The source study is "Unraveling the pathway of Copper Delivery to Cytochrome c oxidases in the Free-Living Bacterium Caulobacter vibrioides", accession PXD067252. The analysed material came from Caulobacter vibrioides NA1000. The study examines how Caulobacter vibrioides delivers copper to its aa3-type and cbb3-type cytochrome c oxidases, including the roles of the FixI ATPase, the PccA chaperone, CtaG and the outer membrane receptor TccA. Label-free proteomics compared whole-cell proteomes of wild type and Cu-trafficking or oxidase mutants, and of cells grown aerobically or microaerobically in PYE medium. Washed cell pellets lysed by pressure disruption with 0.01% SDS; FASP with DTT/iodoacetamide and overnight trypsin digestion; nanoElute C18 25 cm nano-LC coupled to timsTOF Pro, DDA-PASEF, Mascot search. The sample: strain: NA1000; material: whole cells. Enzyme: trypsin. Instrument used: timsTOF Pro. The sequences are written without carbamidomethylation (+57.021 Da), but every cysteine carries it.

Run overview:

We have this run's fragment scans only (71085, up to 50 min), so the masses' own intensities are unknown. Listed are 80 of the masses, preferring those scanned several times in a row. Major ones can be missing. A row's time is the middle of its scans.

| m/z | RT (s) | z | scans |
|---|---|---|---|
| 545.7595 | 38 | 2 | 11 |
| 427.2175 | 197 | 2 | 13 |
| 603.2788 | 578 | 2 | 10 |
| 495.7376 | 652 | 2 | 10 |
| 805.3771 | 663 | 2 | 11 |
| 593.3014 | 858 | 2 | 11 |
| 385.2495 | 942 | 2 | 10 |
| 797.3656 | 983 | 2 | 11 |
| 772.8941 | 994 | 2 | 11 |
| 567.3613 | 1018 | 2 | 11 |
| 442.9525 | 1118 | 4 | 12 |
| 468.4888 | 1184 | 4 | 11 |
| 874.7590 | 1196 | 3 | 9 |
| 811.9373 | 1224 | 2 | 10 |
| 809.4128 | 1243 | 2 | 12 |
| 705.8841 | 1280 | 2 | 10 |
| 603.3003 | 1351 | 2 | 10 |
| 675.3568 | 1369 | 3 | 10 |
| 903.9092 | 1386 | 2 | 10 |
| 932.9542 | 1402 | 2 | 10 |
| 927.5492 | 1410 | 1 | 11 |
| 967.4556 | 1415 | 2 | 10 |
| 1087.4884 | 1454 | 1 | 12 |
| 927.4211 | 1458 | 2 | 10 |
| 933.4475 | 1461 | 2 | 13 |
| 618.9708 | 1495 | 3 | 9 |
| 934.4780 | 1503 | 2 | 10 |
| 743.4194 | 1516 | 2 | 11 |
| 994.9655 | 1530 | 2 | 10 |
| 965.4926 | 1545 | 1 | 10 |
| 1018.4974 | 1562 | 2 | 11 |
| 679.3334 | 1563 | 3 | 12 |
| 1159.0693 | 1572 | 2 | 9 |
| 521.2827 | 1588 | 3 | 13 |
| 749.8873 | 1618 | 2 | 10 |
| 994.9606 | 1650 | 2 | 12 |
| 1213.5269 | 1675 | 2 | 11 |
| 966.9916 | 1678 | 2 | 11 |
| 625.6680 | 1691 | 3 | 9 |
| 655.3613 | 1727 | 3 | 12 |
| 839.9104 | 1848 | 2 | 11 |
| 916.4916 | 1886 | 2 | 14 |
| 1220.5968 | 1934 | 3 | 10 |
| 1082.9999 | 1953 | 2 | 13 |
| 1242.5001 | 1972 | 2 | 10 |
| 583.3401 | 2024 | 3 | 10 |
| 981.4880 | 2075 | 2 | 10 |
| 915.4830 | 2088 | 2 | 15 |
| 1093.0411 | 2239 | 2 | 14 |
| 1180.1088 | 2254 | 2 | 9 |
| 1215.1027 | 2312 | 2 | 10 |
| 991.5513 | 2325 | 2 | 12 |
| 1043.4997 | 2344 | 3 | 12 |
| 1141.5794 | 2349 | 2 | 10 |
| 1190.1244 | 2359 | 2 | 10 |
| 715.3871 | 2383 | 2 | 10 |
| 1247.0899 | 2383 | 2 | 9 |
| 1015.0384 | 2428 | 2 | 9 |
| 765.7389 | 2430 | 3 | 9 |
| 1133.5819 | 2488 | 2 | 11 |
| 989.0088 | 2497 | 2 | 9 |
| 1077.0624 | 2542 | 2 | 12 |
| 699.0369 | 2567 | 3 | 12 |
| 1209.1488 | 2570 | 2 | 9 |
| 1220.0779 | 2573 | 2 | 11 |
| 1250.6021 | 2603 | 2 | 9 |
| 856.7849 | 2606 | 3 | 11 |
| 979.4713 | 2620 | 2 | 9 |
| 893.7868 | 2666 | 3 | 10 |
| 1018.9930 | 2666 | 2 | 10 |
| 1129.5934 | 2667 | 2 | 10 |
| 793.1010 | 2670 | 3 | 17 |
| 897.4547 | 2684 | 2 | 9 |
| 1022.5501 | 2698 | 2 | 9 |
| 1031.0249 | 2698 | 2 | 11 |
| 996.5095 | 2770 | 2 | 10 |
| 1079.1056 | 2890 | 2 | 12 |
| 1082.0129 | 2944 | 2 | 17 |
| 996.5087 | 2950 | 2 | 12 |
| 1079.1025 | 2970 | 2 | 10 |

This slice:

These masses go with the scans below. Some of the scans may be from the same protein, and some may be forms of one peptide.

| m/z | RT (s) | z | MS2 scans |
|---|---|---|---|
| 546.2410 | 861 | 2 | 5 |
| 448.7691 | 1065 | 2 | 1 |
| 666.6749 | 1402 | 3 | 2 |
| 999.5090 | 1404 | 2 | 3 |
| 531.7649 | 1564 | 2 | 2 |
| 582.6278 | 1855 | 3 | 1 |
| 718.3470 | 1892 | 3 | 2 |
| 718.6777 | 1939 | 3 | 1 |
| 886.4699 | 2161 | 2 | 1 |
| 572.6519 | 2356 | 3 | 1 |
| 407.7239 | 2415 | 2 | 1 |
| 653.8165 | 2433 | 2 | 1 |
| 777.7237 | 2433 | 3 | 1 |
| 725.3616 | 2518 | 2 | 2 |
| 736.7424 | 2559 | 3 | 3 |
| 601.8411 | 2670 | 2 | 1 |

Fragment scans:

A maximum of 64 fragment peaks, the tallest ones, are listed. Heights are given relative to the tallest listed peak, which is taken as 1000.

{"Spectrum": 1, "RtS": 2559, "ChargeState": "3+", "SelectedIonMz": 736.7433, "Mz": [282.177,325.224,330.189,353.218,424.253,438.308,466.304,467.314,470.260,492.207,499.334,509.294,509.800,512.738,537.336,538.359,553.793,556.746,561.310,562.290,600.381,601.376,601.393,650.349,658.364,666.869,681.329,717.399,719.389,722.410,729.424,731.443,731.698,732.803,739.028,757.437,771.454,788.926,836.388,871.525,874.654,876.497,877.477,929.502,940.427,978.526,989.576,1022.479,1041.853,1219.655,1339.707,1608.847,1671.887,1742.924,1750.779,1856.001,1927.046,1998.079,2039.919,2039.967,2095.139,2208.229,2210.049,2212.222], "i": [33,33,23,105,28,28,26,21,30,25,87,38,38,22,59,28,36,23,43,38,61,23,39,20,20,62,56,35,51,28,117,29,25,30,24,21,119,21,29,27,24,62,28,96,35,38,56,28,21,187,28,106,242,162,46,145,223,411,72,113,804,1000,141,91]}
Annotated peaks: 499.33 [y_4]; 600.38 [y_5]; 729.42 [y_6]; 876.50 [y_7]; 989.58 [y_8]; 719.39 [y_12++]; 1671.89 [y_14]; 1742.92 [y_15]; 1856.00 [y_16]; 1927.05 [y_17]; 1998.08 [y_18]; 2095.14 [y_19]; 282.18 [b_3]; 353.22 [b_4]; 466.30 [b_5]; 537.34 [b_6]; 771.45 [b_8]; 509.29 [b_10++]; 1219.66 [b_12]; 666.87 [b_13++]; 1608.85 [b_15]; 325.22 [a_4]; 438.31 [a_5]; 2208.23 [prec]; 424.25 [PAAIA internal]; 509.80 [b_10++ isotope]
Ranked matches:
1. LPAAIAPHVFSDIFETPVRK [very high]
Protein: Glucokinase (CCNA_02549, A0A0H3CAT2)

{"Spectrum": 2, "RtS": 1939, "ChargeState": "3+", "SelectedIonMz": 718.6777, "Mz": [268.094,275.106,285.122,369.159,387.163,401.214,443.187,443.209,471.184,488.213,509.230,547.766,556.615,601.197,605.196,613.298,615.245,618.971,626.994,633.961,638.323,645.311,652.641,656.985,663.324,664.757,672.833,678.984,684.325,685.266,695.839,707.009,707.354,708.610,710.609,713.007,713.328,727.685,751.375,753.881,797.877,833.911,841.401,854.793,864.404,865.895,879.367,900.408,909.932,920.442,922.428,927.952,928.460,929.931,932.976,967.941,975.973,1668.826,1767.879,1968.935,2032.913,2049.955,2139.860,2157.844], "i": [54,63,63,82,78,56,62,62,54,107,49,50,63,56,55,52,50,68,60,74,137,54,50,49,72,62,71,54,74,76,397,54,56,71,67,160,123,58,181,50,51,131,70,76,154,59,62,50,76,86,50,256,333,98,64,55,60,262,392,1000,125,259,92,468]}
Annotated peaks: 695.84 [y_12++]; 833.91 [y_14++]; 1767.88 [y_15]; 927.95 [y_16++]; 618.97 [y_16+++]; 1968.94 [y_17]; 656.99 [y_17+++]; 387.16 [b_4]; 488.21 [b_5]; 975.97 [y_17-H2O++]; 369.16 [b_4-H2O]; 471.18 [b_5-NH3]; 713.01 [prec-NH3+++]; 928.46 [y_16++ isotope]
Ranked matches:
1. NANSTYLNGRPFGEDLETR [high]
Protein: Glucokinase (CCNA_02549, A0A0H3CAT2) (or a close relative)

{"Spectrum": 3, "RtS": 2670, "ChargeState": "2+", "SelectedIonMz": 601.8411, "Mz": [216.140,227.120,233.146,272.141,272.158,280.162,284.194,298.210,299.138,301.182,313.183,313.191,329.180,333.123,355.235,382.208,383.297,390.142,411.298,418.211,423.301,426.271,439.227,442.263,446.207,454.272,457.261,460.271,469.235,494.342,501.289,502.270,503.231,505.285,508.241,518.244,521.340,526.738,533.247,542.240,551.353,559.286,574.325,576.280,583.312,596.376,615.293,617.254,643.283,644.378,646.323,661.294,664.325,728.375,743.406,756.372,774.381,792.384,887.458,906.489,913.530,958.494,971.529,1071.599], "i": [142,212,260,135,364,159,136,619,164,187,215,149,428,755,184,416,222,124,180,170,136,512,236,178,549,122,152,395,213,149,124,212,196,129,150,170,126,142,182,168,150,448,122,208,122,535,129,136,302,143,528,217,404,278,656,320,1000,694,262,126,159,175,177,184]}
Annotated peaks: no ion series assigned
Ranked matches: none found

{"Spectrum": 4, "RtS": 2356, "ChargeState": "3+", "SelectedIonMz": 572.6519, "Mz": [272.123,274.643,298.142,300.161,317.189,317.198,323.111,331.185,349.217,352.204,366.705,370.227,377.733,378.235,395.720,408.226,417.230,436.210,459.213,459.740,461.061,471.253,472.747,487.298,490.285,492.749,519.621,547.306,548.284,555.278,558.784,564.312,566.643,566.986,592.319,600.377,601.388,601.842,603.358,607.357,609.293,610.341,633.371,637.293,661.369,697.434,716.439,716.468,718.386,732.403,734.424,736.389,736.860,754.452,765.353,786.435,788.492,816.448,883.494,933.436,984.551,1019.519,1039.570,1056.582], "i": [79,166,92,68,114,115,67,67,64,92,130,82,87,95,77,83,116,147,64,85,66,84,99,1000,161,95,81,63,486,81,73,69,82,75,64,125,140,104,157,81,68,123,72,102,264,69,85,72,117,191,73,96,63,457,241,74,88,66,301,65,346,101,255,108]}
Annotated peaks: 732.40 [y_6]; 366.71 [y_6++]; 417.23 [y_7++]; 754.45 [b_7]; 377.73 [b_7++]; 883.49 [b_8]; 984.55 [b_9]; 408.23 [y_7-H2O++]; 472.75 [y_8-H2O++]; 736.39 [y_13-NH3++]; 566.64 [prec-H2O+++]
Ranked matches:
1. LNALVSRETCARVAR [low]
Protein: Ribonuclease 3 (rnc, B8H627), if the peptide is right

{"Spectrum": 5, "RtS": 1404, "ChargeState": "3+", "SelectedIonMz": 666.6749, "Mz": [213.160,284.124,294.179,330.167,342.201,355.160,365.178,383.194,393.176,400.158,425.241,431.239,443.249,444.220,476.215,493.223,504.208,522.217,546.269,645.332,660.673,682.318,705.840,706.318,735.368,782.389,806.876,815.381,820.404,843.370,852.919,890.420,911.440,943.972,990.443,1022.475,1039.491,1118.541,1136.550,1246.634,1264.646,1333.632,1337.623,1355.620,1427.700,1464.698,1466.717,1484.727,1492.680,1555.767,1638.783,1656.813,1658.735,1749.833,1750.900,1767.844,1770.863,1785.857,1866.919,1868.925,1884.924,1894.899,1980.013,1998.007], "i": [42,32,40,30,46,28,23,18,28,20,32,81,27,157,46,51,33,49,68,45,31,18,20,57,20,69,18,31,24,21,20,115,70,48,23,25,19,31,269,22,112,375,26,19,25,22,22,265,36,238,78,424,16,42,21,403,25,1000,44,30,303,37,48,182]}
Annotated peaks: 294.18 [y_2]; 431.24 [y_3]; 546.27 [y_4]; 645.33 [y_5]; 782.39 [y_6]; 911.44 [y_7]; 1039.49 [y_8]; 1136.55 [y_9]; 1264.65 [y_10]; 1427.70 [y_11]; 1484.73 [y_12]; 1555.77 [y_13]; 1656.81 [y_14]; 1785.86 [y_15]; 1884.92 [y_16]; 213.16 [b_2]; 342.20 [b_3]; 443.25 [b_4]; 852.92 [b_15++]; 1022.48 [y_8-NH3]; 1118.54 [y_9-H2O]; 1246.63 [y_10-H2O]; 705.84 [y_11-NH3++]; 1466.72 [y_12-H2O]; 1638.78 [y_14-H2O]; 820.40 [y_14-NH3++]; 1767.84 [y_15-H2O]; 1866.92 [y_16-H2O]; 425.24 [b_4-H2O]; 660.67 [prec-H2O+++]; 1998.01 [prec]; 330.17 [VET internal]; 355.16 [PQE internal]; 393.18 [TAGY internal]; 706.32 [PQEHVD internal]
Ranked matches:
1. IVETAGYKPQEHVDHFK [very high]
Protein: Nitropropane dioxygenase/trans-enoyl-CoA reductase family (CCNA_03085, A0A0H3CC85)

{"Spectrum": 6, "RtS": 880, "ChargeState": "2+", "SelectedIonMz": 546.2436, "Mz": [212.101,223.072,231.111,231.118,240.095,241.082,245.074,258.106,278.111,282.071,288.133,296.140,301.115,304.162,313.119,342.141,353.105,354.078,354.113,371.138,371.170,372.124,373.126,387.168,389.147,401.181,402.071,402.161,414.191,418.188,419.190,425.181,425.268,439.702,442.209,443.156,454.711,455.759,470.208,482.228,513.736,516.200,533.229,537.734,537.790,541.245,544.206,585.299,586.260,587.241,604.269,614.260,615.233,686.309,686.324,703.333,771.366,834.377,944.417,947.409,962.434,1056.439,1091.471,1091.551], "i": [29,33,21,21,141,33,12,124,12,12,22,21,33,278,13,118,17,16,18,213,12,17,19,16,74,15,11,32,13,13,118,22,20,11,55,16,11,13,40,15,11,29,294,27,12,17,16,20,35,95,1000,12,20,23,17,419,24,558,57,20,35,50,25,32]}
Annotated peaks: 304.16 [y_2]; 419.19 [y_3]; 533.23 [y_4]; 604.27 [y_5]; 703.33 [y_6]; 834.38 [y_7]; 962.43 [y_8]; 258.11 [b_2]; 389.15 [b_3]; 401.18 [y_3-H2O]; 402.16 [y_3-NH3]; 516.20 [y_4-NH3]; 586.26 [y_5-H2O]; 587.24 [y_5-NH3]; 686.31 [y_6-NH3]; 944.42 [y_8-H2O]; 240.10 [b_2-H2O]; 241.08 [b_2-NH3]; 371.14 [b_3-H2O]; 372.12 [b_3-NH3]; 470.21 [b_4-H2O]; 541.25 [b_5-H2O]; 537.73 [prec-NH3++]; 1091.47 [prec]; 245.07 [DE internal]; 301.12 [AND internal]
Ranked matches:
1. EQMVANDER [very high]
Protein: Nitropropane dioxygenase/trans-enoyl-CoA reductase family (CCNA_03085, A0A0H3CC85)

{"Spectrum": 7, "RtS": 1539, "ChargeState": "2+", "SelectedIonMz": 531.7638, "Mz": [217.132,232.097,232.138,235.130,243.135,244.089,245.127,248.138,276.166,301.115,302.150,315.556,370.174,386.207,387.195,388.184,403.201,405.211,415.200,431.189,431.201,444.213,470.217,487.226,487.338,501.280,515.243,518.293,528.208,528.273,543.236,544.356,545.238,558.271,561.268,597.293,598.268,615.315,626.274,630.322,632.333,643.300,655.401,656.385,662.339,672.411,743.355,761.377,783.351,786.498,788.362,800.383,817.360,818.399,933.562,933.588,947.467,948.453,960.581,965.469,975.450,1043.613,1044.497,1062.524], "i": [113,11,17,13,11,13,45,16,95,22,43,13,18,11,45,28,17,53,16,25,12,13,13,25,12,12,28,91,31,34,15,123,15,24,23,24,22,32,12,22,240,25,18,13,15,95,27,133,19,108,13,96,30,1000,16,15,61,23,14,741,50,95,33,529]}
Annotated peaks: 276.17 [y_2]; 405.21 [y_3]; 518.29 [y_4]; 632.33 [y_5]; 761.38 [y_6]; 818.40 [y_7]; 965.47 [y_8]; 245.13 [b_2]; 302.15 [b_3]; 431.19 [b_4]; 545.24 [b_5]; 387.20 [y_3-H2O]; 388.18 [y_3-NH3]; 615.32 [y_5-NH3]; 800.38 [y_7-H2O]; 947.47 [y_8-H2O]; 528.21 [b_5-NH3]; 217.13 [a_2]; 403.20 [a_4]; 1062.52 [prec]; 243.14 [LE internal]; 301.12 [GEN internal]
Ranked matches:
1. PFGENLETR [very high]
Protein: Glucokinase (CCNA_02549, A0A0H3CAT2)

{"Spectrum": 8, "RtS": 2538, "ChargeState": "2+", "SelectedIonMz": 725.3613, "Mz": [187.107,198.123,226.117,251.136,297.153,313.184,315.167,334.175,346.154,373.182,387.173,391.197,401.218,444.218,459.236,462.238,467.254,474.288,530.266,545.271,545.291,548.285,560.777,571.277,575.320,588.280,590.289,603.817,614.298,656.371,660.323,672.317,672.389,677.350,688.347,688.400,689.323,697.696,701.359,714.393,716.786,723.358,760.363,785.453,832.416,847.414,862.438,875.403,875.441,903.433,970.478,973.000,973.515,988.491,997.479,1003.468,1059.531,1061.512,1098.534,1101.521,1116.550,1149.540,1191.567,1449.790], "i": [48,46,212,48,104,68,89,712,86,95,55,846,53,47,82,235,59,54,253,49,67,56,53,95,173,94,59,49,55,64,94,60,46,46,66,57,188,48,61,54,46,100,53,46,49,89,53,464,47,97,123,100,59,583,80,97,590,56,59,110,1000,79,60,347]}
Annotated peaks: 334.18 [y_3]; 391.20 [y_4]; 462.24 [y_5]; 575.32 [y_6]; 862.44 [y_8]; 346.15 [b_3]; 459.24 [b_4]; 588.28 [b_5]; 689.32 [b_6]; 875.40 [b_7]; 988.49 [b_8]; 1059.53 [b_9]; 530.27 [b_9++]; 1116.55 [b_10]; 970.48 [b_8-H2O]; 1098.53 [b_10-H2O]; 847.41 [a_7]; 226.12 [AGP internal]; 297.15 [AGPA internal]; 401.22 [TWI internal]
Ranked matches:
1. KGCLETWIAGPAF [very high]
Protein: Glucokinase (CCNA_02549, A0A0H3CAT2)

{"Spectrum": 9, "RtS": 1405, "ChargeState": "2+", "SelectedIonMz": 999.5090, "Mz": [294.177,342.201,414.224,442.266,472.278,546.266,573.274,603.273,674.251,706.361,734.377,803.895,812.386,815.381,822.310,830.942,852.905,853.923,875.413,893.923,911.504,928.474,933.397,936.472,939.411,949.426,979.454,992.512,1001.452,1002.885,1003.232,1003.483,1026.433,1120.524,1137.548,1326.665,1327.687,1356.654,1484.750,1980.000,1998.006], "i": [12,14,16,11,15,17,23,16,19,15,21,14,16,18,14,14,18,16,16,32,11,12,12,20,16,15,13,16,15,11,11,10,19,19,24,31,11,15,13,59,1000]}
Same neutral mass as scan 5, at another charge and at about the same time. The peaks in common include that scan's b_3, b_15++, y_2, y_4 and y_12.
Annotated peaks: 294.18 [y_2]; 546.27 [y_4]; 1484.75 [y_12]; 342.20 [b_3]; 734.38 [b_7]; 852.91 [b_15++]; 1998.01 [prec]
Ranked matches:
1. IVETAGYKPQEHVDHFK [high]
Protein: Nitropropane dioxygenase/trans-enoyl-CoA reductase family (CCNA_03085, A0A0H3CC85)

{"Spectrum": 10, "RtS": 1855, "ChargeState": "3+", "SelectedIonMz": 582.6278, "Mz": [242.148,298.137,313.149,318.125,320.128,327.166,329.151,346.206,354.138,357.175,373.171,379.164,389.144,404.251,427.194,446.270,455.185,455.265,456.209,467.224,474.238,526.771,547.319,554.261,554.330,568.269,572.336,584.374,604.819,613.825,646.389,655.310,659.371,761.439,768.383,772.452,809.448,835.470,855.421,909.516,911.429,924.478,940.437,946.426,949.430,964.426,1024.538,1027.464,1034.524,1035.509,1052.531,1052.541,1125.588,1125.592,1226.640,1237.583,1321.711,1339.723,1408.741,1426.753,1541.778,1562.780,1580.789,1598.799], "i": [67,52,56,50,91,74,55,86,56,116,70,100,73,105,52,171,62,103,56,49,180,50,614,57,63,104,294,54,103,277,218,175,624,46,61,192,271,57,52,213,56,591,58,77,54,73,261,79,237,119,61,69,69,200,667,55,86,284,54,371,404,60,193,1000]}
Annotated peaks: no ion series assigned
Ranked matches: none found
Part of the spectrum fits: IQDYVTGLTR (2+), giving 242.15 [b_2]; 357.18 [b_3]; 446.27 [y_4]; 547.32 [y_5]; 646.39 [y_6]; 809.45 [y_7]; 924.48 [y_8]; 1052.54 [y_9]

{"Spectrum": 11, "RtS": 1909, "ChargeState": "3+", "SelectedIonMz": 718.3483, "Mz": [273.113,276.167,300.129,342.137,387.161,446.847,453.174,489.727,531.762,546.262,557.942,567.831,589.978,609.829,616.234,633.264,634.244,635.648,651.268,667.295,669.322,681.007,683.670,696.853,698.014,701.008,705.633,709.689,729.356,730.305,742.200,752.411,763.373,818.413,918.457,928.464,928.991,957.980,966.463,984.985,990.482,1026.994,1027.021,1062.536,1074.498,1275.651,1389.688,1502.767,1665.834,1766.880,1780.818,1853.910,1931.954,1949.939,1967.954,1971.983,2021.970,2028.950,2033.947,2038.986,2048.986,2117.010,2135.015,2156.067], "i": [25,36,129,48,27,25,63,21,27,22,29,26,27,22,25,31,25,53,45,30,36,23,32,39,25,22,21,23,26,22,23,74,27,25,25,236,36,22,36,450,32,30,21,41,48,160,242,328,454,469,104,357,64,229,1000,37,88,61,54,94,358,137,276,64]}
Annotated peaks: 276.17 [y_2]; 531.76 [y_9++]; 1275.65 [y_11]; 1389.69 [y_12]; 1502.77 [y_13]; 1665.83 [y_14]; 1766.88 [y_15]; 1853.91 [y_16]; 1967.95 [y_17]; 2038.99 [y_18]; 300.13 [b_3]; 387.16 [b_4]; 651.27 [b_6]; 546.26 [b_10++]; 918.46 [y_16-H2O++]; 1949.94 [y_17-H2O]; 2021.97 [y_18-NH3]; 633.26 [b_6-H2O]; 634.24 [b_6-NH3]; 1074.50 [b_10-NH3]
Ranked matches:
1. NANSTYLNGRPFGENLETR [very high]
Protein: Glucokinase (CCNA_02549, A0A0H3CAT2)

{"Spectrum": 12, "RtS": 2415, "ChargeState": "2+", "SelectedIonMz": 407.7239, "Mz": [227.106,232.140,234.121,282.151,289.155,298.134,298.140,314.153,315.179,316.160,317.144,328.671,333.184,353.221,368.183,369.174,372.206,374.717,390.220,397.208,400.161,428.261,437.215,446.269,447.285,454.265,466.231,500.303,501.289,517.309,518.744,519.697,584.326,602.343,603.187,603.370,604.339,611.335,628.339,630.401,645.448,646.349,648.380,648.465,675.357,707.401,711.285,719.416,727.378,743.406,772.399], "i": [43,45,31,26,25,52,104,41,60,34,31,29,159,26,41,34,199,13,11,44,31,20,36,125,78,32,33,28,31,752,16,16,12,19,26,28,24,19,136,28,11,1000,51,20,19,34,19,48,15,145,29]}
Annotated peaks: no ion series assigned
Ranked matches: no confident match

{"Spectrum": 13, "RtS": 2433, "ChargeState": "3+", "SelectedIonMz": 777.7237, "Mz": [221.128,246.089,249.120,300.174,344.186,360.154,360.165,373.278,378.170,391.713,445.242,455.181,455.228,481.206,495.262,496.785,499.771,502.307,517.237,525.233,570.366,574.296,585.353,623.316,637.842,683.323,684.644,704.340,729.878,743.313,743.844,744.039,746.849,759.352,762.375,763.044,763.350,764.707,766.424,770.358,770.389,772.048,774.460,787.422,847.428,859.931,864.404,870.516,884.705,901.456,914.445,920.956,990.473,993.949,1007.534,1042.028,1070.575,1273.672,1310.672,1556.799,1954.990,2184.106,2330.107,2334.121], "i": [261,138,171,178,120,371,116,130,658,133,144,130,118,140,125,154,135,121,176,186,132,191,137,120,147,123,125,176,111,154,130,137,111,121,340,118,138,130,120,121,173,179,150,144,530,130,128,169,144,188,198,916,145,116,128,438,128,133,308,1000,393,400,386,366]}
Annotated peaks: 990.47 [y_9]; 847.43 [y_16++]; 920.96 [y_17++]; 1042.03 [y_19++]; 2184.11 [y_20]; 249.12 [b_2]; 378.17 [b_3]; 360.15 [b_3-H2O]; 221.13 [a_2]; 772.05 [prec-NH3+++]; 246.09 [GGM internal]
Ranked matches:
1. FTELFGVEHPIAQGGMQWVGK [high]
Protein: Nitropropane dioxygenase/trans-enoyl-CoA reductase family (CCNA_03085, A0A0H3CC85)

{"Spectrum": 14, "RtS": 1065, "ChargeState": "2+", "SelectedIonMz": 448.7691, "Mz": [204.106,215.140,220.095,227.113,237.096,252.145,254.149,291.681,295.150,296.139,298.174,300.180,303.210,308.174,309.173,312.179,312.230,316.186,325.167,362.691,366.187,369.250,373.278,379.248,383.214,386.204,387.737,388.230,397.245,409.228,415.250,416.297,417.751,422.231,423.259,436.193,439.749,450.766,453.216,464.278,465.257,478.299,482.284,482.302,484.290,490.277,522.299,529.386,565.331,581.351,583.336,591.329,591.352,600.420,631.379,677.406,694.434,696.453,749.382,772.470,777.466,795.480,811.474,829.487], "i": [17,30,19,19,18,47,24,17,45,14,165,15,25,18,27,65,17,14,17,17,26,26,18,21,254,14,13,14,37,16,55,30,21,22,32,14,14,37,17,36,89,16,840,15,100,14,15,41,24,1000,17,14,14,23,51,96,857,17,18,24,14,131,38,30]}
Annotated peaks: 312.18 [y_2]; 383.21 [y_3]; 482.28 [y_4]; 581.35 [y_5]; 694.43 [y_6]; 795.48 [y_7]; 316.19 [b_3]; 415.25 [b_4]; 295.15 [y_2-NH3]; 366.19 [y_3-NH3]; 465.26 [y_4-NH3]; 677.41 [y_6-NH3]; 777.47 [y_7-H2O]; 298.17 [b_3-H2O]; 397.25 [b_4-H2O]; 215.14 [TL internal]; 312.23 [LVV internal]
Ranked matches:
1. TTLVVAHR [very high]
Protein: Fe-S cluster assembly ABC-type transport system, permease and ATPase components (CCNA_01374, A0A0H3C7S0)

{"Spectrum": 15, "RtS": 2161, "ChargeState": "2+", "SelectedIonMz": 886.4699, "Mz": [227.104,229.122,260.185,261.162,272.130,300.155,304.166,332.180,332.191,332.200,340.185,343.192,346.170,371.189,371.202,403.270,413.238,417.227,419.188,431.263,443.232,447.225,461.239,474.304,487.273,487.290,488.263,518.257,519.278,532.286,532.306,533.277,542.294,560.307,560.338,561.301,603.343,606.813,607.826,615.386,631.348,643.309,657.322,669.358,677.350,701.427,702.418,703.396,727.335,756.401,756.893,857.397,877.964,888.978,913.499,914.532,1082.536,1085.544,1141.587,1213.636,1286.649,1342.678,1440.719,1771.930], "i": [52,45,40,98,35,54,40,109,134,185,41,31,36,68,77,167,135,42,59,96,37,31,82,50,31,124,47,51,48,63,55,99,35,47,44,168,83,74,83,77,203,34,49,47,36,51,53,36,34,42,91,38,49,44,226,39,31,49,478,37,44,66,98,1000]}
Annotated peaks: 701.43 [y_6]; 913.50 [y_8]; 1141.59 [y_10]; 606.81 [y_11++]; 1440.72 [y_13]; 756.40 [y_14++]; 261.16 [b_2]; 332.20 [b_3]; 431.26 [b_4]; 560.31 [b_5]; 631.35 [b_6]; 1286.65 [b_12]; 542.29 [b_5-H2O]; 403.27 [a_4]; 877.96 [prec-NH3++]; 1771.93 [prec]; 300.16 [AVE internal]; 340.19 [PEL internal]; 447.23 [FAVE internal]
Ranked matches:
1. LFAVEAPMPDSKPELK [very high]
Protein: Adenine DNA glycosylase (CCNA_00381, A0A0H3C6P6)

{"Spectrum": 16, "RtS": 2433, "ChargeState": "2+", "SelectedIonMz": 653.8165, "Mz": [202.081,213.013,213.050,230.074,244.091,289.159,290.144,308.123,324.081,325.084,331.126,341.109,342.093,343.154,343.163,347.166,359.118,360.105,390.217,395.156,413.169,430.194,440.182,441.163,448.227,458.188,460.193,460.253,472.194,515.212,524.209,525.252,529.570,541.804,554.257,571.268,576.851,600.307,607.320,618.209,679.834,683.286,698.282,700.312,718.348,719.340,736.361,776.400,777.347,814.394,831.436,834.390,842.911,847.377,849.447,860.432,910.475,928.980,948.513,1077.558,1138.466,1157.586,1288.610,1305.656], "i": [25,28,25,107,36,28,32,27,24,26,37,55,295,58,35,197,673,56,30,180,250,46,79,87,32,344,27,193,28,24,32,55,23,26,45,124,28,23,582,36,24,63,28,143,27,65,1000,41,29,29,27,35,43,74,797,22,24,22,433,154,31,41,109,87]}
Annotated peaks: 290.14 [y_2]; 347.17 [y_3]; 460.25 [y_4]; 607.32 [y_5]; 736.36 [y_6]; 849.45 [y_7]; 948.51 [y_8]; 1077.56 [y_9]; 230.07 [b_2]; 359.12 [b_3]; 458.19 [b_4]; 571.27 [b_5]; 700.31 [b_6]; 847.38 [b_7]; 718.35 [y_6-H2O]; 719.34 [y_6-NH3]; 831.44 [y_7-H2O]; 213.05 [b_2-NH3]; 341.11 [b_3-H2O]; 342.09 [b_3-NH3]; 440.18 [b_4-H2O]; 441.16 [b_4-NH3]; 683.29 [b_6-NH3]; 202.08 [a_2]; 331.13 [a_3]; 430.19 [a_4]; 244.09 [NE internal]
Ranked matches:
1. DNEVLEFIGDR [very high]
Protein: Ribonuclease 3 (rnc, B8H627)

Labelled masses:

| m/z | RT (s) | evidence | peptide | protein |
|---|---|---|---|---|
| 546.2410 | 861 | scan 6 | EQMVANDER | Nitropropane dioxygenase/trans-enoyl-CoA reductase family (A0A0H3CC85) |
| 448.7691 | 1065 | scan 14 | TTLVVAHR | Fe-S cluster assembly ABC-type transport system, permease and ATPase components (A0A0H3C7S0) |
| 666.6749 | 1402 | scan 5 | IVETAGYKPQEHVDHFK | Nitropropane dioxygenase/trans-enoyl-CoA reductase family (A0A0H3CC85) |
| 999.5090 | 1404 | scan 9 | IVETAGYKPQEHVDHFK | Nitropropane dioxygenase/trans-enoyl-CoA reductase family (A0A0H3CC85) |
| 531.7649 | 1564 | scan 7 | PFGENLETR | Glucokinase (A0A0H3CAT2) |
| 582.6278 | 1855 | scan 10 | unknown | - |
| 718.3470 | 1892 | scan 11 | NANSTYLNGRPFGENLETR | Glucokinase (A0A0H3CAT2) |
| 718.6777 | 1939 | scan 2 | NANSTYLNGRPFGEDLETR | Glucokinase (A0A0H3CAT2) (or a close relative) |
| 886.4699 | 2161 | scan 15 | LFAVEAPMPDSKPELK | Adenine DNA glycosylase (A0A0H3C6P6) |
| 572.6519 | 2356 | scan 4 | LNALVSRETCARVAR (uncertain) | rnc, if the peptide is right |
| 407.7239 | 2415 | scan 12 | unknown | - |
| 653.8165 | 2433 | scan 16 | DNEVLEFIGDR | rnc |
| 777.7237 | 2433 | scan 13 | FTELFGVEHPIAQGGMQWVGK | Nitropropane dioxygenase/trans-enoyl-CoA reductase family (A0A0H3CC85) |
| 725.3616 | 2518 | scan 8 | KGCLETWIAGPAF | Glucokinase (A0A0H3CAT2) |
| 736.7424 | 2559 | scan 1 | LPAAIAPHVFSDIFETPVRK | Glucokinase (A0A0H3CAT2) |
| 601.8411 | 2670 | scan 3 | unknown | - |

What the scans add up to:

- Scans 1, 2, 7, 8 and 11: 5 peptides of Glucokinase (CCNA_02549, A0A0H3CAT2). These scans cover residues 78-96, 179-191 and 257-276 of its 296 residues. 1 of the peptides could also come from a close relative.
- Scans 5, 6, 9 and 13: 3 peptides of Nitropropane dioxygenase/trans-enoyl-CoA reductase family (CCNA_03085, A0A0H3CC85). These scans cover residues 7-27, 98-114 and 217-225 of its 325 residues.